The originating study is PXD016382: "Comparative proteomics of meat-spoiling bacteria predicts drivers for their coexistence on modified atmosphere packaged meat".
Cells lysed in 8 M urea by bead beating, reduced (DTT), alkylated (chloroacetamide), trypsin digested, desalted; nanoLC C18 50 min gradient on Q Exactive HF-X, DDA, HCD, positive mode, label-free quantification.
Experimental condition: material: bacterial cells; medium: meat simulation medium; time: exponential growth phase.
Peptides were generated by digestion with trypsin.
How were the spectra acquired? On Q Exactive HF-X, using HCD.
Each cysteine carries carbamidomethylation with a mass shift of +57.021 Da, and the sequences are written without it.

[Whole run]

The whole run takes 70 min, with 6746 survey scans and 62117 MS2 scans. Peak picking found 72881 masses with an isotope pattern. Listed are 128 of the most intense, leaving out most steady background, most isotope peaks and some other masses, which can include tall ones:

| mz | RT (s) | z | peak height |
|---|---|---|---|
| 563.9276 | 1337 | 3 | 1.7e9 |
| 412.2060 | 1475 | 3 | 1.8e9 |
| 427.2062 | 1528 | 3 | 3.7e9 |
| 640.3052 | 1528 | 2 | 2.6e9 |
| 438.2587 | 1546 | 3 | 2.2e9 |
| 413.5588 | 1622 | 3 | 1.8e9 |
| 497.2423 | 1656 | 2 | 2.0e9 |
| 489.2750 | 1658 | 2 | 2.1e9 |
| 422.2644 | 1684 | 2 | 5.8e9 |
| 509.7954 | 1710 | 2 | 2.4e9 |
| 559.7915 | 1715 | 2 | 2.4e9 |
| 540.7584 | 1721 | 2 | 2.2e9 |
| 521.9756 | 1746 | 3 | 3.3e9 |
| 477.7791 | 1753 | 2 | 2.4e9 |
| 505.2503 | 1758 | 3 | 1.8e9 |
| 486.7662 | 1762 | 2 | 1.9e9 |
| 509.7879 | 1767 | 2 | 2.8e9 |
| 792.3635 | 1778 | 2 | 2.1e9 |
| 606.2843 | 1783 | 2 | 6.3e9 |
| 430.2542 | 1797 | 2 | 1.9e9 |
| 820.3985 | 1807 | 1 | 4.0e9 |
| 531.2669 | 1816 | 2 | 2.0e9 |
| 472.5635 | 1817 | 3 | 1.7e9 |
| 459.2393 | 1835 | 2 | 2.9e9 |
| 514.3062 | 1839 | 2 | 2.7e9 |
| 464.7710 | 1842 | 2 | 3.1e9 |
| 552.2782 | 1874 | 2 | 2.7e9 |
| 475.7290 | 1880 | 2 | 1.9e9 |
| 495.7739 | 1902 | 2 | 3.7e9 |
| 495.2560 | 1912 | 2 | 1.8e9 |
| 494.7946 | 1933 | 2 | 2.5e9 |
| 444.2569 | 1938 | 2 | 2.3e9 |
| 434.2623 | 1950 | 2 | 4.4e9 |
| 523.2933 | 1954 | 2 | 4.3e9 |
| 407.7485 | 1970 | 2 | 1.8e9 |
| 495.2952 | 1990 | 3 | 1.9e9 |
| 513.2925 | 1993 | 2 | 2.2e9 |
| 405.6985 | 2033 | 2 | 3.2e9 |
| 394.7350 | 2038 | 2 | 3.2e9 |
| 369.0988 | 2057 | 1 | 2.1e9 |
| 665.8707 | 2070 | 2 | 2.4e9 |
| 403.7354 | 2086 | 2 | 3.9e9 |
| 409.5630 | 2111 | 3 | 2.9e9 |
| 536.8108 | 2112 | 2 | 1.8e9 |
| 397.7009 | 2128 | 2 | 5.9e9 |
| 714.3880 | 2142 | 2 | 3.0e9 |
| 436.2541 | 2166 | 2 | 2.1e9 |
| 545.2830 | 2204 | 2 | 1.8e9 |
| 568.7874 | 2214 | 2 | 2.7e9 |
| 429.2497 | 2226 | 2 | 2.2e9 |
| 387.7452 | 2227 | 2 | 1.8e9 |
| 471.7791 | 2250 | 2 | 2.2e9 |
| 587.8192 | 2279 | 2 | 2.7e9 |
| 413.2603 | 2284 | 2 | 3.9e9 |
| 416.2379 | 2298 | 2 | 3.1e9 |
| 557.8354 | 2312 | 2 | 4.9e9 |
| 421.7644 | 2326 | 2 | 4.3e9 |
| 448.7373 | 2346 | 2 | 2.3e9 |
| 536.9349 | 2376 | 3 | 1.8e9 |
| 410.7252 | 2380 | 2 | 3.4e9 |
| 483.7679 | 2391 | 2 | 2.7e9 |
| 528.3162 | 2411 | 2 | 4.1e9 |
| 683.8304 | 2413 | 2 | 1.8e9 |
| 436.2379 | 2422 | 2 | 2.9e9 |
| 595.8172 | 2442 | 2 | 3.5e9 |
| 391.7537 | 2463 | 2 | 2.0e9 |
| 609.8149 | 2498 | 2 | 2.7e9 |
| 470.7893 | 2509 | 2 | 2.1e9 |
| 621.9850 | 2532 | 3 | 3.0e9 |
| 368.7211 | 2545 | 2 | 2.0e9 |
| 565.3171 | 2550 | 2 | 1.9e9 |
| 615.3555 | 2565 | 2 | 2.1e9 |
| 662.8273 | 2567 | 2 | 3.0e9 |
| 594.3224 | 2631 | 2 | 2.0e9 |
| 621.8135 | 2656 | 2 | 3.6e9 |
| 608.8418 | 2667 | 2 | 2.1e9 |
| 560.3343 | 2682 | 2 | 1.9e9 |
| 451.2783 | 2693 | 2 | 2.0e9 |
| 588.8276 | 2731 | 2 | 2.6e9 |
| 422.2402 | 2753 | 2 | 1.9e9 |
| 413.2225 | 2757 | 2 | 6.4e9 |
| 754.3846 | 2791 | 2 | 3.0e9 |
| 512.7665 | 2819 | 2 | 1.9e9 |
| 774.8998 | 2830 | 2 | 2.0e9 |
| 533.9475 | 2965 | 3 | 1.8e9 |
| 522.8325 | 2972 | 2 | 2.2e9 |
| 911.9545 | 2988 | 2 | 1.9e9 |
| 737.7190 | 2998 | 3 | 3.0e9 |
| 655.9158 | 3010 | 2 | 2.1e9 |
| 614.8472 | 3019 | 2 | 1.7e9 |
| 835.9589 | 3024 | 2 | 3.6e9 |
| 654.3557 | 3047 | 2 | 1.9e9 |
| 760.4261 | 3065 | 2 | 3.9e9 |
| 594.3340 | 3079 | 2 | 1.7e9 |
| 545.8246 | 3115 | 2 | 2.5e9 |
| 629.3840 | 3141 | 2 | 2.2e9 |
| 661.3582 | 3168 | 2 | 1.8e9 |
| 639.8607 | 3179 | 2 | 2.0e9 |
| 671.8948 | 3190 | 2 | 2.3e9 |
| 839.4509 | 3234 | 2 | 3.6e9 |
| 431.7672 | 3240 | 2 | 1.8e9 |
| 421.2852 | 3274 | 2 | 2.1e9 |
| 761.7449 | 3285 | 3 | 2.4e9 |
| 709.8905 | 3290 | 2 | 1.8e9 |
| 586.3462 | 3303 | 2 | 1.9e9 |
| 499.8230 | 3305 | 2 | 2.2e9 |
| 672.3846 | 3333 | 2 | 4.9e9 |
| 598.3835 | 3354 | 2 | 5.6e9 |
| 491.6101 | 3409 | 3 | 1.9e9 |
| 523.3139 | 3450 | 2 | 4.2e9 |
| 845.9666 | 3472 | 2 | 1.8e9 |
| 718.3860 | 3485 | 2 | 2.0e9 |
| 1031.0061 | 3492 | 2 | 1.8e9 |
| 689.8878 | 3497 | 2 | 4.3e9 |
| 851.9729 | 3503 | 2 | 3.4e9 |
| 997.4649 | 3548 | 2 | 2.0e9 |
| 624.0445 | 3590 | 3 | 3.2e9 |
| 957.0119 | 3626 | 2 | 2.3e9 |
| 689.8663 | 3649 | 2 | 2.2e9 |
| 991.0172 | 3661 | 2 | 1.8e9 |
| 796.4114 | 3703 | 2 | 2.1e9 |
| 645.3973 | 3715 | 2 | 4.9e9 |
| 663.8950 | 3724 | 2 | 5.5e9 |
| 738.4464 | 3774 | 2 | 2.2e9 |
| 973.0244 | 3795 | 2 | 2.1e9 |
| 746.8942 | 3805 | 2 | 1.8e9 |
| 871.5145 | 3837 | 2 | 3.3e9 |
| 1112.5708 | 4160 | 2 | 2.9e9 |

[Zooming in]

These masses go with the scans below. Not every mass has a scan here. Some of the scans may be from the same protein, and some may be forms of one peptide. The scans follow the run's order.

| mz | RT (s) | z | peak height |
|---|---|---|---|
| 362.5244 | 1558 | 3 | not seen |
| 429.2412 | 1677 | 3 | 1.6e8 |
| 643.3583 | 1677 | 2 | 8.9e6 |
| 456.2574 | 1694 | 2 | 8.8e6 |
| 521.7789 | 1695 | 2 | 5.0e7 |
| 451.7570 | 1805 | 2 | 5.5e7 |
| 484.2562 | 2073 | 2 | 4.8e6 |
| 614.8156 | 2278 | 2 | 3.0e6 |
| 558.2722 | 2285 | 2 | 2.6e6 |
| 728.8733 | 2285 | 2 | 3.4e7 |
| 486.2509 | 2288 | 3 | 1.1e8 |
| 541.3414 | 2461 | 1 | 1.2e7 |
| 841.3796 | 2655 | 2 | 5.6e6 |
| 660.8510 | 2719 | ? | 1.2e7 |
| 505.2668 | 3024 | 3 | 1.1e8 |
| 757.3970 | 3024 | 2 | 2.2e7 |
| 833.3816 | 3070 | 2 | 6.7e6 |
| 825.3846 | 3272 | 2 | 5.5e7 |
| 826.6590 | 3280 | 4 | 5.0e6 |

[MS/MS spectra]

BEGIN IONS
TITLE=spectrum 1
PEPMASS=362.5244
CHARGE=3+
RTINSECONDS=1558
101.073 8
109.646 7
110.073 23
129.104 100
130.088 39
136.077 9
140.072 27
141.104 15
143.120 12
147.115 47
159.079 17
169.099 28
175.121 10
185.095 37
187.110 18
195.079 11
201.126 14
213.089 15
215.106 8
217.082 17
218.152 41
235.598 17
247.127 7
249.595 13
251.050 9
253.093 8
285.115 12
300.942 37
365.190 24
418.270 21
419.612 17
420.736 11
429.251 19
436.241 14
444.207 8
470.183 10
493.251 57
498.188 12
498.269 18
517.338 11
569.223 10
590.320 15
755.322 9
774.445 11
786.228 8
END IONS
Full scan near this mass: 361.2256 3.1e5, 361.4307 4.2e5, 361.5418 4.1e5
Match: (carb)-MADHAVSIAK
Confidence: probable
Source protein: Phosphate-specific transport system accessory protein PhoU (phoU, A0A2R7ZYM6)
Explained peaks: y1 (147.12), y2 (218.15), y4 (418.27), y5 (517.34), y8^2+ (420.74), b4 (498.19), b4^2+ (249.60), b5 (569.22), b5^2+ (285.12), b7 (755.32), y1-H2O (129.10), y1-NH3 (130.09), y2-NH3 (201.13), Imm-H (110.07)

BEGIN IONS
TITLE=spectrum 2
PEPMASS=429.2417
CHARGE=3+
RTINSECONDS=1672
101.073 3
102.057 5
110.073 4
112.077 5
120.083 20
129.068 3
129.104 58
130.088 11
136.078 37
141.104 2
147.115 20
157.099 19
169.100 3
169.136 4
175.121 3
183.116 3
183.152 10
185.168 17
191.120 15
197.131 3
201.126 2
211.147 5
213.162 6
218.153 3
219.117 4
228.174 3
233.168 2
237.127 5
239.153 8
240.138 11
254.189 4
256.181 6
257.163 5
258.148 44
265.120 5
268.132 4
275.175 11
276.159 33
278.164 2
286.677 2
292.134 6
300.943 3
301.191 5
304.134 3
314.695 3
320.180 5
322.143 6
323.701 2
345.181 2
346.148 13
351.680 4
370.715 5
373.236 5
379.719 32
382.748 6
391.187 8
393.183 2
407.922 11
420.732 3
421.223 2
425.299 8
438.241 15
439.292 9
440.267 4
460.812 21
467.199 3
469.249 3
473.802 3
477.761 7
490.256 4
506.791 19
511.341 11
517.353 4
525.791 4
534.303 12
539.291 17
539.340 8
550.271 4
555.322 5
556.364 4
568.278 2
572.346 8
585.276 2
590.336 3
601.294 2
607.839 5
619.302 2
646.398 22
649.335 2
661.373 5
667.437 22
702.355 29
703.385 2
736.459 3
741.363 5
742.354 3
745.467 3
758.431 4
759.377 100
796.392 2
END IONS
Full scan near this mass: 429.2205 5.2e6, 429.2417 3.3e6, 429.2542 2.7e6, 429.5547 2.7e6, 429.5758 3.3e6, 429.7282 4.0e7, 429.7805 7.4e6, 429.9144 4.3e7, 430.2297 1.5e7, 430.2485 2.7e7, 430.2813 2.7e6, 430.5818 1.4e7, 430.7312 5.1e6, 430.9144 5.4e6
Match: AFINHDKELAK
Confidence: probable
Source protein: Phosphate-specific transport system accessory protein PhoU (phoU, A0A2R7ZYM6)
Explained peaks: y1 (147.12), y2 (218.15), y8^2+ (477.76), y9^2+ (534.30), y10^2+ (607.84), b2 (219.12), y1-H2O (129.10), y1-NH3 (130.09), y2-NH3 (201.13), y8-NH3^2+ (469.25), y9-NH3^2+ (525.79), a2 (191.12), Imm-E (102.06), Imm-H (110.07), Imm-F (120.08)

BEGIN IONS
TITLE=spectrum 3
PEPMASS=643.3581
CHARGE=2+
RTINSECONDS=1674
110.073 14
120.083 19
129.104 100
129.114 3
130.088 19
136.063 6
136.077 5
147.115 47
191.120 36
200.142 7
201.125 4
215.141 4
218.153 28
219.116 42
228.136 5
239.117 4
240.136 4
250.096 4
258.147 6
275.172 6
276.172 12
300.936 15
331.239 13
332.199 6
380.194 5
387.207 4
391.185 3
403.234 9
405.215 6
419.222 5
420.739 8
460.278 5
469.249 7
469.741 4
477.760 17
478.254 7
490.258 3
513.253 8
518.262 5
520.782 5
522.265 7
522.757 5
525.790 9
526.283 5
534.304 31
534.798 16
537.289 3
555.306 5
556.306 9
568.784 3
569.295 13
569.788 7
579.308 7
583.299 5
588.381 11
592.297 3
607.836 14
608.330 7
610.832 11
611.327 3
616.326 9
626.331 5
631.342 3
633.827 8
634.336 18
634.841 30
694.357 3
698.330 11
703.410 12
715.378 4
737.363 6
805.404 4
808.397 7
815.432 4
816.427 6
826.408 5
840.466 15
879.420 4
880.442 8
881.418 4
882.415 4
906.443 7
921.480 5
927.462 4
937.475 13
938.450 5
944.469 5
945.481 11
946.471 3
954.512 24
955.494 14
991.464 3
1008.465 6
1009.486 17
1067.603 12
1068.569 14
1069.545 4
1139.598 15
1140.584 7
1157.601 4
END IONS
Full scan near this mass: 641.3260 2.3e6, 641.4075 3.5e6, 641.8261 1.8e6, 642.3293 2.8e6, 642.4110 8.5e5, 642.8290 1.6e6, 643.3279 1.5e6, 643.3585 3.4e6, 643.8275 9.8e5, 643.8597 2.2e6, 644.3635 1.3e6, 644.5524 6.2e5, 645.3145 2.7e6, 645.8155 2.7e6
Same neutral mass as scan 2, in a different charge state and at about the same time. Recurring here: scan 2's b2, y1, y2, y8^2+, y9^2+ and y10^2+.
Match: AFINHDKELAK
Confidence: secure
Source protein: Phosphate-specific transport system accessory protein PhoU (phoU, A0A2R7ZYM6)
Explained peaks: y1 (147.12), y2 (218.15), y3 (331.24), y4 (460.28), y5 (588.38), y6 (703.41), y7 (840.47), y7^2+ (420.74), y8 (954.51), y8^2+ (477.76), y9 (1067.60), y9^2+ (534.30), y10^2+ (607.84), b2 (219.12), b3 (332.20), b5 (583.30), b6 (698.33), b9 (1068.57), b10 (1139.60), y1-H2O (129.10), y1-NH3 (130.09), y2-H2O (200.14), y2-NH3 (201.13), y8-NH3 (937.48), y8-NH3^2+ (469.25), y9-NH3^2+ (525.79), b8-NH3 (938.45), a2 (191.12), parent-NH3^2+ (634.84), IN internal (228.14), KE-H2O internal (240.14), KE internal (258.15), Imm-H (110.07), Imm-F (120.08)
Probable co-eluting peptide: FKETM(ox)IDQGAK [z=2] - y3 (275.17), b2 (276.17), y4 (403.23), b3 (405.22), y5 (518.26), b7 (881.42), b8 (1009.49)

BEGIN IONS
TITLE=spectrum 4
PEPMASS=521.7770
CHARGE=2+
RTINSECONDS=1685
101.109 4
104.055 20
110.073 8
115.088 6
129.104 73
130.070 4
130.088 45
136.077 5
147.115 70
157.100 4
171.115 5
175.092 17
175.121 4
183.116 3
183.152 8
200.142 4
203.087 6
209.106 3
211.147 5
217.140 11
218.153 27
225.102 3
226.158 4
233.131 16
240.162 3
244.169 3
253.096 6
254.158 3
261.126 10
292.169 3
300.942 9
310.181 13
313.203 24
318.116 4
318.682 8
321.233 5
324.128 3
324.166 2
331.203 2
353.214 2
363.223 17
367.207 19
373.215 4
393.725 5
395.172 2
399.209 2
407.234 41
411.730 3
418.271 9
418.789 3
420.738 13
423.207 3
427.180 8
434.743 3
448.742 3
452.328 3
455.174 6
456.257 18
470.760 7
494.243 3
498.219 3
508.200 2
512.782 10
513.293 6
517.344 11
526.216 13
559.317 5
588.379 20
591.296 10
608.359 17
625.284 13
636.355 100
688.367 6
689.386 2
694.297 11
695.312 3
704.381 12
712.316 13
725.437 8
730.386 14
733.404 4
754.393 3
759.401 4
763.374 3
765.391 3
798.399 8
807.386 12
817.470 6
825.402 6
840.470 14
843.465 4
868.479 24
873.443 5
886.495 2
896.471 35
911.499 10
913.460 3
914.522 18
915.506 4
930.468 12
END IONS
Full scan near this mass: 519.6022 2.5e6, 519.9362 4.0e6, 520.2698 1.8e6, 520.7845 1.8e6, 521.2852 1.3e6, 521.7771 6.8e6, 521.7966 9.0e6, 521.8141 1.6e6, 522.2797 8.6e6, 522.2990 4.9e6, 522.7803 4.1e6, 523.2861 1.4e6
Relative to scan 1, the neutral mass is about 43.01 Da lighter. Recurring here: scan 1's y1, y2, y4, y5 and y8^2+. Moved by the same mass: that scan's b4 to 455.17, b5 to 526.22, b7 to 712.32.
Match: MADHAVSIAK
Confidence: secure
Source protein: Phosphate-specific transport system accessory protein PhoU (phoU, A0A2R7ZYM6)
Explained peaks: y1 (147.12), y2 (218.15), y4 (418.27), y5 (517.34), y6 (588.38), y7 (725.44), y7^2+ (363.22), y8 (840.47), y8^2+ (420.74), y9 (911.50), y9^2+ (456.26), b2 (203.09), b3 (318.12), b4 (455.17), b5 (526.22), b6 (625.28), b7 (712.32), b8 (825.40), y1-H2O (129.10), y1-NH3 (130.09), y2-H2O (200.14), y8-H2O^2+ (411.73), b5-H2O (508.20), b8-H2O (807.39), a2 (175.09), a4 (427.18), a5 (498.22), ADHA internal (395.17), DHAV internal (423.21), Imm-K (101.11), Imm-M (104.06), Imm-H (110.07)

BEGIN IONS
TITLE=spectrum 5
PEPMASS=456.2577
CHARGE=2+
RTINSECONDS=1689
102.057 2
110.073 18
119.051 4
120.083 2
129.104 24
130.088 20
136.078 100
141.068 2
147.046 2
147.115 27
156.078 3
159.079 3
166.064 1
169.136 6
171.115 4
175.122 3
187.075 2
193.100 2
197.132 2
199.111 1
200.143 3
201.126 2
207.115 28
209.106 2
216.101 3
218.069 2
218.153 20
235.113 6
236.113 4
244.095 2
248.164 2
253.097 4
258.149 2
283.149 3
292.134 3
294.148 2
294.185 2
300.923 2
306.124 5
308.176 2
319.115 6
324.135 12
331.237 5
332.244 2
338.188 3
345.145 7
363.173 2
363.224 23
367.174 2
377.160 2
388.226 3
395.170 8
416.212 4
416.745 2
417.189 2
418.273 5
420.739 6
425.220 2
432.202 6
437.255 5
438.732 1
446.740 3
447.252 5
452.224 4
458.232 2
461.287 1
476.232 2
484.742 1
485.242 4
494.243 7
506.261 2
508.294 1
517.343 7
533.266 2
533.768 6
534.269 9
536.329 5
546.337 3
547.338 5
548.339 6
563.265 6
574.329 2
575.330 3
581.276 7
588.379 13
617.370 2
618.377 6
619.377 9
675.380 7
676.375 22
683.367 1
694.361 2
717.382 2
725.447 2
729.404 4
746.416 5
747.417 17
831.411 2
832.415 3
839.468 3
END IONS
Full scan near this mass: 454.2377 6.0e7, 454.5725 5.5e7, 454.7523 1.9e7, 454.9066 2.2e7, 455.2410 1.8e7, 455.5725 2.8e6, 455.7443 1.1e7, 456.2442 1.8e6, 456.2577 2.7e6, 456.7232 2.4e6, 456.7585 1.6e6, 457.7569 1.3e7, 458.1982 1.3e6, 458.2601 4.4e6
Compared with scan 4, the neutral mass is about 131.04 Da lighter. The two peak together, so the shorter may have broken off the longer in the ion source. Recurring here: that scan's y1, y2, y4, y5, y6, y7, y7^2+ and y8^2+. Moved by the same mass: that scan's b3 to 187.08 (b2 here), b4 to 324.14 (b3 here), b5 to 395.17 (b4 here), b6 to 494.24 (b5 here), b7 to 581.28 (b6 here).
Match: ADHAVSIAK
Confidence: secure
Source protein: Phosphate-specific transport system accessory protein PhoU (phoU, A0A2R7ZYM6)
Explained peaks: y1 (147.12), y2 (218.15), y3 (331.24), y4 (418.27), y5 (517.34), y6 (588.38), y7 (725.45), y7^2+ (363.22), y8^2+ (420.74), b2 (187.08), b3 (324.14), b4 (395.17), b5 (494.24), b6 (581.28), b7 (694.36), y1-H2O (129.10), y1-NH3 (130.09), y2-H2O (200.14), y2-NH3 (201.13), b3-H2O (306.12), b4-H2O (377.16), b5-H2O (476.23), b6-H2O (563.27), a2 (159.08), parent-H2O^2+ (447.25), AVS internal (258.15), HAV internal (308.18), Imm-H (110.07)

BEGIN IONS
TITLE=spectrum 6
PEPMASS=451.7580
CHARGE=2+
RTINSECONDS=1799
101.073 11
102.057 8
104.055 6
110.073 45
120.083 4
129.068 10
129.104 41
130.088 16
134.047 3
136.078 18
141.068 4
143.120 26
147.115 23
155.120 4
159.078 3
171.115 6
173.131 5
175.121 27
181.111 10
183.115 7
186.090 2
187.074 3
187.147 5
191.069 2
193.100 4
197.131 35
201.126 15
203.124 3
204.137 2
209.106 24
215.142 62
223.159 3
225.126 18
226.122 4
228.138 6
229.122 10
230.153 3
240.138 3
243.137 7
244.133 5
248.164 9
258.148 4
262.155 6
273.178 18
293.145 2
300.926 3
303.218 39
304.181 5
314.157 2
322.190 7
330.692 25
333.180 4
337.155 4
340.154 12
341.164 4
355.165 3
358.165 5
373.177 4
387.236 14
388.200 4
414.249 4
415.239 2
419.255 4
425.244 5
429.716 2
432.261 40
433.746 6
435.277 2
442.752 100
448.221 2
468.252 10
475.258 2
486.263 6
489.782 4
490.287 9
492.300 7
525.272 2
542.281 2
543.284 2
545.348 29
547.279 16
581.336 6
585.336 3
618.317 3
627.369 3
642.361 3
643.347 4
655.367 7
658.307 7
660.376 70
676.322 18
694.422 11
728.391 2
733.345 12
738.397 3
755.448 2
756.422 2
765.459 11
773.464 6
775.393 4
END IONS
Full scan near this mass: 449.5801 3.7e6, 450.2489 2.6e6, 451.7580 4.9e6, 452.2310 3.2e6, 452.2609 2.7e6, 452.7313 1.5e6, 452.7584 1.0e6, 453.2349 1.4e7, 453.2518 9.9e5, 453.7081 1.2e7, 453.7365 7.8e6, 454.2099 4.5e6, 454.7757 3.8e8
Match: ELDLEKR
Confidence: secure
Source protein: Phosphate-specific transport system accessory protein PhoU (phoU, A0A2R7ZYM6)
Explained peaks: y1 (175.12), y2 (303.22), y3 (432.26), y4 (545.35), y4^2+ (273.18), y5 (660.38), y5^2+ (330.69), y6 (773.46), y6^2+ (387.24), b2 (243.14), b3 (358.17), b6 (728.39), y3-H2O (414.25), y3-NH3 (415.24), y5-H2O (642.36), y5-NH3 (643.35), y6-H2O (755.45), b2-H2O (225.13), b3-H2O (340.15), a1 (102.06), a2 (215.14), parent-H2O^2+ (442.75), LD-CO internal (201.13), LD internal (229.12), EK-CO internal (230.15), EK-H2O internal (240.14), EK internal (258.15), DLEK internal (486.26)
Probable co-eluting peptide: HAIIGYTK [z=2] - y1 (147.12), b2 (209.11), y2 (248.16), b3 (322.19), b4 (435.28), y4 (468.25), b5 (492.30), y5 (581.34), b6 (655.37), y6 (694.42), y7 (765.46)

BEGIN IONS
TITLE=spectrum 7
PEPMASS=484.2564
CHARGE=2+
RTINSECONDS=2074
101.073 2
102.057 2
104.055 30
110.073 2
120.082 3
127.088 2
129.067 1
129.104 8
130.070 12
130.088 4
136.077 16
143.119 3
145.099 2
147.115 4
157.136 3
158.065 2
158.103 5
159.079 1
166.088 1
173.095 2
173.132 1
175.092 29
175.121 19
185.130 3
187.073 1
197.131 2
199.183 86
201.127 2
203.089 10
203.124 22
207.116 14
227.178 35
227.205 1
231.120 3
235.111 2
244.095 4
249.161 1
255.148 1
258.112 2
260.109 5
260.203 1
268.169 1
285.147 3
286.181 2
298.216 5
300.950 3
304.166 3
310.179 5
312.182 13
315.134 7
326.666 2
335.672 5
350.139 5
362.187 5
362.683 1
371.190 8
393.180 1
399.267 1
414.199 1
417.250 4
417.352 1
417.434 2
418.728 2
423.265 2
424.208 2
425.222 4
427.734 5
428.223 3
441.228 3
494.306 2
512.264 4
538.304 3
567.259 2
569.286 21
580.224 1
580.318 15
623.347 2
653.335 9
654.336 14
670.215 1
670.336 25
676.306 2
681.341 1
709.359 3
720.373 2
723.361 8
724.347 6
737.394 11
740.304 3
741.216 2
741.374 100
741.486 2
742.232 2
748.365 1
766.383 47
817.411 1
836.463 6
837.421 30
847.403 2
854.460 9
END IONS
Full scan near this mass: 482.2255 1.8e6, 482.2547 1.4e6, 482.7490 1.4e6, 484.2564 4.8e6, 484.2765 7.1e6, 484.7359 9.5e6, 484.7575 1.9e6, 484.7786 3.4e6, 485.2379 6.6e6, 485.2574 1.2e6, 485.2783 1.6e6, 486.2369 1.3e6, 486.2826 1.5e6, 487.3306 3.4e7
Match: MVNEAIYK
Confidence: probable
Source protein: Phosphate-specific transport system accessory protein PhoU (phoU, A0A2R7ZYM6)
Explained peaks: y1 (147.12), y2 (310.18), y3 (423.27), y4 (494.31), y5 (623.35), y5^2+ (312.18), y6 (737.39), y7 (836.46), y7^2+ (418.73), b2 (231.12), y1-H2O (129.10), y1-NH3 (130.09), y6-NH3 (720.37), a2 (203.12), Imm-E (102.06), Imm-M (104.06), Imm-Y (136.08)

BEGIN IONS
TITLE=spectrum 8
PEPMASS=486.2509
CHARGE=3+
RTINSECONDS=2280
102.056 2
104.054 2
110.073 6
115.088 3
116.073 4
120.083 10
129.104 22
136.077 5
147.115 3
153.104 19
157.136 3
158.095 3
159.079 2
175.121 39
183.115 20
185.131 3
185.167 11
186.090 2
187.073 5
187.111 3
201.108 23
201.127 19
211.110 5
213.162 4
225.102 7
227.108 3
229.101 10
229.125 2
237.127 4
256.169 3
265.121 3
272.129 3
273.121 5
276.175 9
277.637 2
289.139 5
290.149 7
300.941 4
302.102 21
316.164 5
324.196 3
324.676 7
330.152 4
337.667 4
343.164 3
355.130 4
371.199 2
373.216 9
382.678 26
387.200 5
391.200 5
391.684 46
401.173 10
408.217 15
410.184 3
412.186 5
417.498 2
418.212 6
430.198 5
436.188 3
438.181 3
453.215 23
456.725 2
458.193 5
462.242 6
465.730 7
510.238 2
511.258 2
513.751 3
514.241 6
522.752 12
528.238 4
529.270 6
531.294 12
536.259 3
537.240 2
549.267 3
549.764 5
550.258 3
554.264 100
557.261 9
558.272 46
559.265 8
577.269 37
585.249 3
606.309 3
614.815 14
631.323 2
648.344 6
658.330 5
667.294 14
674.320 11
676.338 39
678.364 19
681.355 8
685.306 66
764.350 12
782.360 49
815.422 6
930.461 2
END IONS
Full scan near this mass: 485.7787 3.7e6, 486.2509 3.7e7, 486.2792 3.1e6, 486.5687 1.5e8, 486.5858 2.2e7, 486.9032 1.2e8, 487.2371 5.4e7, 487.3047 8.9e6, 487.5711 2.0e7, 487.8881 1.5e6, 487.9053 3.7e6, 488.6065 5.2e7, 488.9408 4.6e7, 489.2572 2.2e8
Match: EVIANDHFINER
Confidence: secure
Source protein: Phosphate-specific transport system accessory protein PhoU (phoU, A0A2R7ZYM6)
Explained peaks: y1 (175.12), y3 (418.21), y4 (531.29), y5 (678.36), y6 (815.42), y6^2+ (408.22), y7 (930.46), y7^2+ (465.73), y8^2+ (522.75), y9^2+ (558.27), y10^2+ (614.82), b2 (229.13), y1-NH3 (158.10), y7-H2O^2+ (456.73), y8-H2O^2+ (513.75), y8-NH3^2+ (514.24), y9-H2O^2+ (549.27), y9-NH3^2+ (549.76), y10-NH3^2+ (606.31), b2-H2O (211.11), b3-H2O (324.20), b9-H2O^2+ (511.26), a1 (102.06), a2 (201.13), ANDH internal (438.18), Imm-H (110.07), Imm-F (120.08)
Probable co-eluting peptide: FKDADVPMTYDR [z=3] - b2 (276.18), y2 (290.15), b3 (391.20), y3 (453.22), b4 (462.24), y4 (554.26), b5 (577.27), b6 (676.34), y5 (685.31), y6 (782.36)

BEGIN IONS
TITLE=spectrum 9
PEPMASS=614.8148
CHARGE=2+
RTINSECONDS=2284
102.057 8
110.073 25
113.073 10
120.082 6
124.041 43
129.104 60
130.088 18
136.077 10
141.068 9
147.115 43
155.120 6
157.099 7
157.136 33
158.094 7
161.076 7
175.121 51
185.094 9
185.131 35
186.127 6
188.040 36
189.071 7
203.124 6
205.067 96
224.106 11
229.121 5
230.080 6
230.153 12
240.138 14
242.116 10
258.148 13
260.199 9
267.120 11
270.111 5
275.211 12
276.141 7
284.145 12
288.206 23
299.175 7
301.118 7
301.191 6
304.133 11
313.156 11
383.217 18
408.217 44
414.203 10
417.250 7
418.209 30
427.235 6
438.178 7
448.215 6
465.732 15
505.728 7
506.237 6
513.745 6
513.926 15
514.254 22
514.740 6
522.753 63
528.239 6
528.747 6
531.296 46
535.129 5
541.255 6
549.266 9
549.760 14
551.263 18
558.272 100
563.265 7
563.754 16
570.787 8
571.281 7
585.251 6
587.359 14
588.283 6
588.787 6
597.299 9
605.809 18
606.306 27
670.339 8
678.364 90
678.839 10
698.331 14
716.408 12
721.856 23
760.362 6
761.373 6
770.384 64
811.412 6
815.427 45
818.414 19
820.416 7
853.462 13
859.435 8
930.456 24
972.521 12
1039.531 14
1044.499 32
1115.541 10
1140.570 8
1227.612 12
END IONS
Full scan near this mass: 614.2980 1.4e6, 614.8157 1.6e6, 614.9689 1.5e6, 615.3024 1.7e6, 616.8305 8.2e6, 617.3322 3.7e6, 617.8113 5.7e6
Compared with scan 8, this peptide measures about 228.12 Da lighter. Shared peaks include that scan's y4, y5, y6, y6^2+, y7, y7^2+, y8^2+ and y9^2+.
Match: IANDHFINER
Confidence: secure
Source protein: Phosphate-specific transport system accessory protein PhoU (phoU, A0A2R7ZYM6)
Explained peaks: y1 (175.12), y3 (418.21), y4 (531.30), y5 (678.36), y6 (815.43), y6^2+ (408.22), y7 (930.46), y7^2+ (465.73), y8 (1044.50), y8^2+ (522.75), y9 (1115.54), y9^2+ (558.27), b2 (185.13), b3 (299.18), b4 (414.20), b5 (551.26), b6 (698.33), y1-NH3 (158.09), y8-H2O^2+ (513.75), y9-H2O^2+ (549.27), y9-NH3^2+ (549.76), a2 (157.14), a6 (670.34), parent-H2O^2+ (605.81), parent-NH3^2+ (606.31), ND internal (230.08), AND internal (301.12), ANDH internal (438.18), Imm-E (102.06), Imm-H (110.07), Imm-F (120.08)

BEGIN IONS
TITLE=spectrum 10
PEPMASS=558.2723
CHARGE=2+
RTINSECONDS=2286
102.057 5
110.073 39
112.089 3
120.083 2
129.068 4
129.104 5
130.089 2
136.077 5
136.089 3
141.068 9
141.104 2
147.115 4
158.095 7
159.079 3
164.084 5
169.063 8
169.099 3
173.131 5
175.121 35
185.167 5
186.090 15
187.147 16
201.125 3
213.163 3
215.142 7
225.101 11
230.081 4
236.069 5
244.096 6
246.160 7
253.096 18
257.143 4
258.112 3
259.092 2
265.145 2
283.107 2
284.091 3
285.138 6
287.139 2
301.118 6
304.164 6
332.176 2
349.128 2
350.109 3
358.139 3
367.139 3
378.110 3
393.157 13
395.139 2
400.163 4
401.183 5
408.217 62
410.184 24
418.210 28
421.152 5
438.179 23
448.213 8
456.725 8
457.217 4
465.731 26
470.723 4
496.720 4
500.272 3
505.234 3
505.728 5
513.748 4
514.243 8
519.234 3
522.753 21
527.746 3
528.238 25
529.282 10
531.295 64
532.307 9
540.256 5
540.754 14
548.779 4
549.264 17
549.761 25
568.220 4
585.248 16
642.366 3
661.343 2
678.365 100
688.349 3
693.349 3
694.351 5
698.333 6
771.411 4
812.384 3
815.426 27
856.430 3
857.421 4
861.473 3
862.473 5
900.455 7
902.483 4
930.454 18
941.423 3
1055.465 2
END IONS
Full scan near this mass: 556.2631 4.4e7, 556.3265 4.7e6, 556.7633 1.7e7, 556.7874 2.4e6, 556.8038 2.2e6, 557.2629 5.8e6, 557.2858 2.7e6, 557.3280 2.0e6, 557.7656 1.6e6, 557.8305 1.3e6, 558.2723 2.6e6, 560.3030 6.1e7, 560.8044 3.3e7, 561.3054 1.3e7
Against scan 9, the neutral mass is about 113.09 Da lighter. The peaks in common include that scan's y3, y4, y5, y6, y6^2+, y7, y7^2+ and y8^2+. Moved by the same mass: that scan's b3 to 186.09 (b2 here), b4 to 301.12 (b3 here), b5 to 438.18 (b4 here), b6 to 585.25 (b5 here).
Match: ANDHFINER
Confidence: secure
Source protein: Phosphate-specific transport system accessory protein PhoU (phoU, A0A2R7ZYM6)
Explained peaks: y1 (175.12), y2 (304.16), y3 (418.21), y4 (531.30), y5 (678.37), y6 (815.43), y6^2+ (408.22), y7 (930.45), y7^2+ (465.73), y8^2+ (522.75), b2 (186.09), b3 (301.12), b4 (438.18), b5 (585.25), b6 (698.33), b7 (812.38), b8 (941.42), y2-NH3 (287.14), y3-NH3 (401.18), y4-H2O^2+ (257.14), y5-NH3 (661.34), y7-H2O^2+ (456.73), y7-NH3^2+ (457.22), y8-H2O^2+ (513.75), y8-NH3^2+ (514.24), b2-NH3 (169.06), b3-H2O (283.11), b3-NH3 (284.09), b4-NH3 (421.15), b5-NH3 (568.22), a2 (158.10), a4 (410.18), parent-H2O^2+ (549.26), parent-NH3^2+ (549.76), DH-CO internal (225.10), ND internal (230.08), NE internal (244.10), DH internal (253.10), HF internal (285.14), NDH internal (367.14), Imm-E (102.06), Imm-H (110.07), Imm-R-NH3 (112.09), Imm-F (120.08)

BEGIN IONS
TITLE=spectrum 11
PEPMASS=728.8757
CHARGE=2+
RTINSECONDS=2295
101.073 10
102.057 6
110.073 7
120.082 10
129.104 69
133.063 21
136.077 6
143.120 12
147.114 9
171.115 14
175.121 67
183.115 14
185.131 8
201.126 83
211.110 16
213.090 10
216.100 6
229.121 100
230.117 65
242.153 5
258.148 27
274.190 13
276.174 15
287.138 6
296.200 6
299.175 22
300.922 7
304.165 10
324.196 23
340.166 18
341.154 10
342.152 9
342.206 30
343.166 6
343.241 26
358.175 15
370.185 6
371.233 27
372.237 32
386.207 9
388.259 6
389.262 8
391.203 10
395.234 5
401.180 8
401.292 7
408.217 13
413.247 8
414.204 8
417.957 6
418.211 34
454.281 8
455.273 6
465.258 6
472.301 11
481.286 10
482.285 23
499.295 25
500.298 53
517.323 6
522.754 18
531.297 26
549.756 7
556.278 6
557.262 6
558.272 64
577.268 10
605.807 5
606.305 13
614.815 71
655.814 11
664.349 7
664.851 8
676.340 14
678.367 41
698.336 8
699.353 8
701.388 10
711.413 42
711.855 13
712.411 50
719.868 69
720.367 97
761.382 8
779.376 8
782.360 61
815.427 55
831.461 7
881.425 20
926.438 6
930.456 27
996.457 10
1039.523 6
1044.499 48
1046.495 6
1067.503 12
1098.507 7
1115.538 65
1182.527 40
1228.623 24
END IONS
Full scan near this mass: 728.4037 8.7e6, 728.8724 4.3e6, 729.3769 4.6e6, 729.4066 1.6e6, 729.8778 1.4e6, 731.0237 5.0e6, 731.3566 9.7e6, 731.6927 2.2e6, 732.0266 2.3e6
The same neutral mass as scan 8, in a different charge state and at about the same time. The peaks in common include scan 8's y4, y5, y6, y6^2+, y7, y8^2+, y9^2+ and y10^2+.
Match: EVIANDHFINER
Confidence: secure
Source protein: Phosphate-specific transport system accessory protein PhoU (phoU, A0A2R7ZYM6)
Explained peaks: y1 (175.12), y2 (304.17), y3 (418.21), y4 (531.30), y5 (678.37), y6 (815.43), y6^2+ (408.22), y7 (930.46), y8 (1044.50), y8^2+ (522.75), y9 (1115.54), y9^2+ (558.27), y10 (1228.62), y10^2+ (614.82), y11^2+ (664.35), b2 (229.12), b3 (342.21), b4 (413.25), b7 (779.38), y2-NH3 (287.14), y3-NH3 (401.18), y9-NH3 (1098.51), y9-NH3^2+ (549.76), y10-H2O^2+ (605.81), y10-NH3^2+ (606.31), b2-H2O (211.11), b3-H2O (324.20), b4-H2O (395.23), a1 (102.06), a2 (201.13), parent-H2O^2+ (719.87), IA internal (185.13), IAN internal (299.18), IAND internal (414.20), Imm-H (110.07), Imm-F (120.08), y11^2+ 13C (664.85), parent-H2O^2+ 13C (720.37)
Probable co-eluting peptide: FKDADVPMTYDR [z=2] - b2 (276.17), b3 (391.20), b5 (577.27), b6 (676.34), y6 (782.36), y7 (881.43), y8 (996.46), y9 (1067.50), y10 (1182.53)

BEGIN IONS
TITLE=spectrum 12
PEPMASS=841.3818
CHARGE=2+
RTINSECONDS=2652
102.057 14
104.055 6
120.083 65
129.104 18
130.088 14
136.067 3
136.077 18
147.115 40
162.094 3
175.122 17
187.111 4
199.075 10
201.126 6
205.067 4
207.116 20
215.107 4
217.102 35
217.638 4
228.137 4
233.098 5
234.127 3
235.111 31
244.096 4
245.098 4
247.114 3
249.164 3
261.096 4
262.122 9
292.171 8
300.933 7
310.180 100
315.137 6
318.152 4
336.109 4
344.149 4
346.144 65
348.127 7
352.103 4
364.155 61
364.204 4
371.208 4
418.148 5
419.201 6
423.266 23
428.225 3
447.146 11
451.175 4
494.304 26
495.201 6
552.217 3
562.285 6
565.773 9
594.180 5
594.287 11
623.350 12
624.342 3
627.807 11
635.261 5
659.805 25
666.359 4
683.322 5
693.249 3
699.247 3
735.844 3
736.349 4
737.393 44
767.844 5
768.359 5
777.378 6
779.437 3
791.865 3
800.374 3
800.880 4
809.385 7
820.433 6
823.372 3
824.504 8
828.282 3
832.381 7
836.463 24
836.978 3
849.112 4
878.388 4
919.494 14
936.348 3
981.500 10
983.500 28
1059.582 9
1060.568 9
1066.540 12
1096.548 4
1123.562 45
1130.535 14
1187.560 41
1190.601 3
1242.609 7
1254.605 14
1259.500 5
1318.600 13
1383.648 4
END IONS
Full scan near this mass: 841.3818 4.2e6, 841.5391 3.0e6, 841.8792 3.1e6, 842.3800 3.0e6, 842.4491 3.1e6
Relative to scan 7, the neutral mass is about 714.25 Da heavier. Recurring here: scan 7's y1, y2, y3, y4, y5, y6 and y7.
Match: FSEMGM(ox)M(ox)VNEAIYK
Confidence: secure
Source protein: Phosphate-specific transport system accessory protein PhoU (phoU, A0A2R7ZYM6)
Explained peaks: y1 (147.12), y2 (310.18), y3 (423.27), y4 (494.30), y5 (623.35), y6 (737.39), y7 (836.46), y8 (983.50), y9 (1130.54), y9^2+ (565.77), y10 (1187.56), y10^2+ (594.29), y11 (1318.60), y11^2+ (659.81), y13^2+ (767.84), b2 (235.11), b3 (364.16), b4 (495.20), b5 (552.22), b11 (1259.50), y1-H2O (129.10), y1-NH3 (130.09), y2-H2O (292.17), y9-CH4SO (1066.54), y10-CH4SO (1123.56), y10-CH4SO^2+ (562.29), y11-CH4SO (1254.61), y11-CH4SO^2+ (627.81), y12-CH4SO (1383.65), y13-CH4SO^2+ (735.84), b2-H2O (217.10), b3-H2O (346.14), b6-CH4SO (635.26), b7-H2O (828.28), a2 (207.12), parent-CH4SO^2+ (809.39), parent-H2O^2+ (832.38), GM(ox) internal (205.07), EM-CO internal (233.10), NE internal (244.10), M(ox)V internal (247.11), EM internal (261.10), MGM(ox) internal (336.11), SEM internal (348.13), GM(ox)M(ox) internal (352.10), GM(ox)M(ox)V internal (451.18), Imm-E (102.06), Imm-M (104.06), Imm-F (120.08), Imm-Y (136.08), y13-CH4SO^2+ 13C (736.35)

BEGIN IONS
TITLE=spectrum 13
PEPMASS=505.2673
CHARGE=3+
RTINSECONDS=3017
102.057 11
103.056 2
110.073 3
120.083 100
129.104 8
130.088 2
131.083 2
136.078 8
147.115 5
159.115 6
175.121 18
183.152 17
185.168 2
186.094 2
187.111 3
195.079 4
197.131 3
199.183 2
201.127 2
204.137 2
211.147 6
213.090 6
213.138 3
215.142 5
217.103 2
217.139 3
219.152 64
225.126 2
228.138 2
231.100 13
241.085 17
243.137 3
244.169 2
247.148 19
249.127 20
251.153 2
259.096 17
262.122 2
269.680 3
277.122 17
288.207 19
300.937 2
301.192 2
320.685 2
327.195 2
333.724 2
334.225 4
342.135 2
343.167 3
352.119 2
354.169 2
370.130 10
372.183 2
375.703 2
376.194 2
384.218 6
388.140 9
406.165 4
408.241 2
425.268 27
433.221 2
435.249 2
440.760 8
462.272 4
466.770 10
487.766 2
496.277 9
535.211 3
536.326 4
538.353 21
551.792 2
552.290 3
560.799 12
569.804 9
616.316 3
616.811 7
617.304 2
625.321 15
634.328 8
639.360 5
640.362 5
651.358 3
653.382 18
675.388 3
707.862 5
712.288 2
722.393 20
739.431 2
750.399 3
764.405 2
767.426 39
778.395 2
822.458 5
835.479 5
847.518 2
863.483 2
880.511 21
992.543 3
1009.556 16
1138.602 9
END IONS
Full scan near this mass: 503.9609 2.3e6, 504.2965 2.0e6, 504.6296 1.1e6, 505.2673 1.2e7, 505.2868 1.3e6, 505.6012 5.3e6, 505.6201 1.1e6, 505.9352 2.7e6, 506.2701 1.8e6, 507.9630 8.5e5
Match: VFEEELNDLHLR
Confidence: secure
Source protein: Phosphate-specific transport system accessory protein PhoU (phoU, A0A2R7ZYM6)
Explained peaks: y1 (175.12), y2 (288.21), y3 (425.27), y3^2+ (213.14), y4 (538.35), y4^2+ (269.68), y5 (653.38), y5^2+ (327.20), y6 (767.43), y6^2+ (384.22), y7 (880.51), y7^2+ (440.76), y8 (1009.56), y9 (1138.60), y9^2+ (569.80), y10^2+ (634.33), y11^2+ (707.86), b2 (247.15), b3 (376.19), y3-NH3 (408.24), y6-NH3 (750.40), y6-NH3^2+ (375.70), y7-NH3 (863.48), y8-H2O^2+ (496.28), y9-H2O^2+ (560.80), y10-H2O^2+ (625.32), a2 (219.15), EL-CO internal (215.14), EL-H2O internal (225.13), LN internal (228.14), EE-CO internal (231.10), EE-H2O internal (241.09), EL internal (243.14), FE-CO internal (249.13), LH internal (251.15), EE internal (259.10), FE internal (277.12), LND internal (343.17), EEL-H2O internal (354.17), EEE-H2O internal (370.13), EEL internal (372.18), EEE internal (388.14), FEE internal (406.17), FEEE internal (535.21), Imm-E (102.06), Imm-H (110.07), Imm-F (120.08)

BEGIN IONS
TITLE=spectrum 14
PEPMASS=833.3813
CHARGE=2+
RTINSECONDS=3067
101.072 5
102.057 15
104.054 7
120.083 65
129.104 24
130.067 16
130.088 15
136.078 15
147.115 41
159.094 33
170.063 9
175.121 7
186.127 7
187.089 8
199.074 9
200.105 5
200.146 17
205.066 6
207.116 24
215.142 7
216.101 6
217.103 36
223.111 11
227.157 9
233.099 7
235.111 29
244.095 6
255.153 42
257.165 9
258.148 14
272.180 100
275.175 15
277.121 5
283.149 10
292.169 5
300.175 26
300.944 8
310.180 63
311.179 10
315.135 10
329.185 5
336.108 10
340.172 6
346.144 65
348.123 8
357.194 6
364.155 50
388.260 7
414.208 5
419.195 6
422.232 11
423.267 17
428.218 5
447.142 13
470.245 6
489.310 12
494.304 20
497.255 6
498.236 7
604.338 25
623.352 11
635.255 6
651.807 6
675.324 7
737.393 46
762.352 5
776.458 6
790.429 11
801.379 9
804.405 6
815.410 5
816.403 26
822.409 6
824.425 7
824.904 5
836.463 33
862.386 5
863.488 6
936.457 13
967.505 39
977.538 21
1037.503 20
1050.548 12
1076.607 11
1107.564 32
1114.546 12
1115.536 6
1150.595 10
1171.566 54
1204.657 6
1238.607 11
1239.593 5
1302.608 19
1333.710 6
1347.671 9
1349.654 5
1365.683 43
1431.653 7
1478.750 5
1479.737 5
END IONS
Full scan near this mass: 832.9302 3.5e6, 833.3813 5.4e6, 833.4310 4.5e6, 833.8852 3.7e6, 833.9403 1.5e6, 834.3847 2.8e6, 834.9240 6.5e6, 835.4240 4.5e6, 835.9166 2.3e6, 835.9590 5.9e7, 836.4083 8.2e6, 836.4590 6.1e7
Against scan 12, this peptide measures about 16.00 Da lighter. The peaks in common include scan 12's b3, y1, y2, y3, y4, y5, y6 and y7. Moved by the same mass, divided by the ion's charge: that scan's y8 to 967.51, y9 to 1114.55, y10 to 1171.57, y11 to 1302.61, y11^2+ to 651.81.
Match: FSEMGM(ox)MVNEAIYK
Confidence: secure
Source protein: Phosphate-specific transport system accessory protein PhoU (phoU, A0A2R7ZYM6)
Explained peaks: y1 (147.12), y2 (310.18), y3 (423.27), y4 (494.30), y5 (623.35), y6 (737.39), y7 (836.46), y8 (967.51), y9 (1114.55), y10 (1171.57), y11 (1302.61), y11^2+ (651.81), y12 (1431.65), b2 (235.11), b3 (364.16), y1-H2O (129.10), y1-NH3 (130.09), y2-H2O (292.17), y9-CH4SO (1050.55), y10-CH4SO (1107.56), y11-CH4SO (1238.61), b2-H2O (217.10), b3-H2O (346.14), b6-CH4SO (635.26), a2 (207.12), parent-CH4SO^2+ (801.38), NEA internal (315.14), MGM(ox) internal (336.11), VNEA internal (414.21), NEAI internal (428.22), Imm-E (102.06), Imm-M (104.05), Imm-F (120.08), Imm-Y (136.08)

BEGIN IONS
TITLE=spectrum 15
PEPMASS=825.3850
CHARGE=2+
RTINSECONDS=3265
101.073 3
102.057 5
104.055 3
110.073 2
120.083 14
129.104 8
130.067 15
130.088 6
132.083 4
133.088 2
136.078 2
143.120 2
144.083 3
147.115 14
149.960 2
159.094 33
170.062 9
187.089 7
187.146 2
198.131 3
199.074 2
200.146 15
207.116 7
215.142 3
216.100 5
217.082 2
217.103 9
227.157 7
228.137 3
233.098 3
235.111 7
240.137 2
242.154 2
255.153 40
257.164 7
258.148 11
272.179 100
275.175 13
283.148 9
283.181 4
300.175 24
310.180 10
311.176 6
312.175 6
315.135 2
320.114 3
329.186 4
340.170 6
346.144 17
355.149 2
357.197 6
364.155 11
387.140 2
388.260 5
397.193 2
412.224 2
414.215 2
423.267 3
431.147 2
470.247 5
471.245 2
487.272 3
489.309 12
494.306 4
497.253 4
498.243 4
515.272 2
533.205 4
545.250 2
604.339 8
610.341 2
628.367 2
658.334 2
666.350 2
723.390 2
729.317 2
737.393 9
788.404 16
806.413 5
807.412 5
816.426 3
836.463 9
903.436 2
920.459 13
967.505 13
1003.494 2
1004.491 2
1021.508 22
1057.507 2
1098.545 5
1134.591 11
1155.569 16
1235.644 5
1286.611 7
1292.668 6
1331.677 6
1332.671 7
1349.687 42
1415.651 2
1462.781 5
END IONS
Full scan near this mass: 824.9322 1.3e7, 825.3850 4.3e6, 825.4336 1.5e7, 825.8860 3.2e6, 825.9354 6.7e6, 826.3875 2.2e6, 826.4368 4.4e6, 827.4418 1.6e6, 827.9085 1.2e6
Compared with scan 14, the neutral mass is about 15.99 Da lighter. The peaks in common include scan 14's b3, y1, y2, y3, y4, y6, y7 and y8. Moved by the same mass: that scan's y9 to 1098.55, y10 to 1155.57, y11 to 1286.61, y12 to 1415.65.
Match: FSEMGMMVNEAIYK
Confidence: secure
Source protein: Phosphate-specific transport system accessory protein PhoU (phoU, A0A2R7ZYM6)
Explained peaks: y1 (147.12), y2 (310.18), y3 (423.27), y4 (494.31), y6 (737.39), y7 (836.46), y8 (967.51), y9 (1098.55), y10 (1155.57), y11 (1286.61), y12 (1415.65), b2 (235.11), b3 (364.16), y1-H2O (129.10), y1-NH3 (130.09), b2-H2O (217.10), b3-H2O (346.14), a2 (207.12), NEA internal (315.14), MGM internal (320.11), Imm-E (102.06), Imm-M (104.06), Imm-F (120.08), Imm-Y (136.08)

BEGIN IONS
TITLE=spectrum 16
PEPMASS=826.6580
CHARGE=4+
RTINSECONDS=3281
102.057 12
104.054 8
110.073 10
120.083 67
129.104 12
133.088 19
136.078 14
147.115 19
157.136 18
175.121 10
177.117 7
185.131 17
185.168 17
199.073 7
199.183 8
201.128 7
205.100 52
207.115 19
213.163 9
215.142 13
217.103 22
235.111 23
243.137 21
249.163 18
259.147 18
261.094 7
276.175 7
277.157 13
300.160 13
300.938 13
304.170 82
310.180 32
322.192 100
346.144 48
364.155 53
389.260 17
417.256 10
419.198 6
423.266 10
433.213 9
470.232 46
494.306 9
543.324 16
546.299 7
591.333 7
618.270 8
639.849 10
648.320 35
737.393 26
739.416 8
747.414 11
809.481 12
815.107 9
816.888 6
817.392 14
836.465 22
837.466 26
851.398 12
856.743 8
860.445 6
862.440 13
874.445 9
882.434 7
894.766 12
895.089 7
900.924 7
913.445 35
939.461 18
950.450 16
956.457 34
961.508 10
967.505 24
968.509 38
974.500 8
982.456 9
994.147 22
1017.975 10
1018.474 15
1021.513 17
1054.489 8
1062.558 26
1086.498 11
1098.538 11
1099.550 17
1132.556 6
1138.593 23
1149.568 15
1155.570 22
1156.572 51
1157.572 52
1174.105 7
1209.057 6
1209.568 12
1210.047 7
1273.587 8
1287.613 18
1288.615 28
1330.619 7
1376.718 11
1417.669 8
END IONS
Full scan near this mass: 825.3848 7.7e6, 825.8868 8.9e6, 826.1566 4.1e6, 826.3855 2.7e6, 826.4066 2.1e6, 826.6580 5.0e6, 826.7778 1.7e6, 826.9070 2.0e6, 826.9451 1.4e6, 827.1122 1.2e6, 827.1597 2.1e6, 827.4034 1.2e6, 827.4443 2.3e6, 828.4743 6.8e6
Match: RVFEEELN(deam)DLHLRFSEMGMMVNEAIYK as its M+2 isotope
Confidence: uncertain
Could also be: RVFEEELNDLHLRFSEMGMMVNEAIYK as its M+3 isotope [outside chance]
The extra dalton could be deamidation or an isotope peak.
Source protein: Phosphate-specific transport system accessory protein PhoU (phoU, A0A2R7ZYM6)
Explained peaks (top candidate): y1 (147.12), y2 (310.18), y3 (423.27), y4 (494.31), y6 (737.39), y7 (836.47), y8 (967.51), y9 (1098.54), y10 (1155.57), y1-H2O (129.10), Imm-E (102.06), Imm-M (104.05), Imm-H (110.07), Imm-F (120.08), Imm-Y (136.08), y7 13C (837.47), y8 13C (968.51), y9 13C (1099.55), y10 13C (1156.57), y10 13C2 (1157.57)

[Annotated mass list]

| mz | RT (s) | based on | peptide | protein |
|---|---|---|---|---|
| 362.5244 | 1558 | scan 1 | (carb)-MADHAVSIAK | phoU |
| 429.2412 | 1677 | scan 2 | AFINHDKELAK | phoU |
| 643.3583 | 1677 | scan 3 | AFINHDKELAK | phoU |
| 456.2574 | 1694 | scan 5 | ADHAVSIAK | phoU |
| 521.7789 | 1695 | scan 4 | MADHAVSIAK | phoU |
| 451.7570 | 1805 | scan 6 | ELDLEKR | phoU |
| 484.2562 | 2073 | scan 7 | MVNEAIYK | phoU |
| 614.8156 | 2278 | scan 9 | IANDHFINER | phoU |
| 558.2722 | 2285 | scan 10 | ANDHFINER | phoU |
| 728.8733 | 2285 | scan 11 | EVIANDHFINER | phoU |
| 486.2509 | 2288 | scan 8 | EVIANDHFINER | phoU |
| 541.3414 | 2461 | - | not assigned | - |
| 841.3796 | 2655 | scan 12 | FSEMGM(ox)M(ox)VNEAIYK | phoU |
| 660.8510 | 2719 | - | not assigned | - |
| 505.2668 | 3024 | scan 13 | VFEEELNDLHLR | phoU |
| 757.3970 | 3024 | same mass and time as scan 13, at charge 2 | VFEEELNDLHLR | phoU |
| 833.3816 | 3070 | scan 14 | FSEMGM(ox)MVNEAIYK | phoU |
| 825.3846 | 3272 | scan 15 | FSEMGMMVNEAIYK | phoU |
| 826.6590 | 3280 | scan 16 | RVFEEELN(deam)DLHLRFSEMGMMVNEAIYK as its M+2 isotope (uncertain) | phoU |

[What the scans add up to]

- Scans 1, 2, 3, 4, 5, 6, 7, 8, 9, 10, 11, 12, 13, 14, 15 and 16: 11 peptides of Phosphate-specific transport system accessory protein PhoU (phoU, A0A2R7ZYM6). These scans cover residues 3-29, 33-62 and 93-102 of its 222 residues.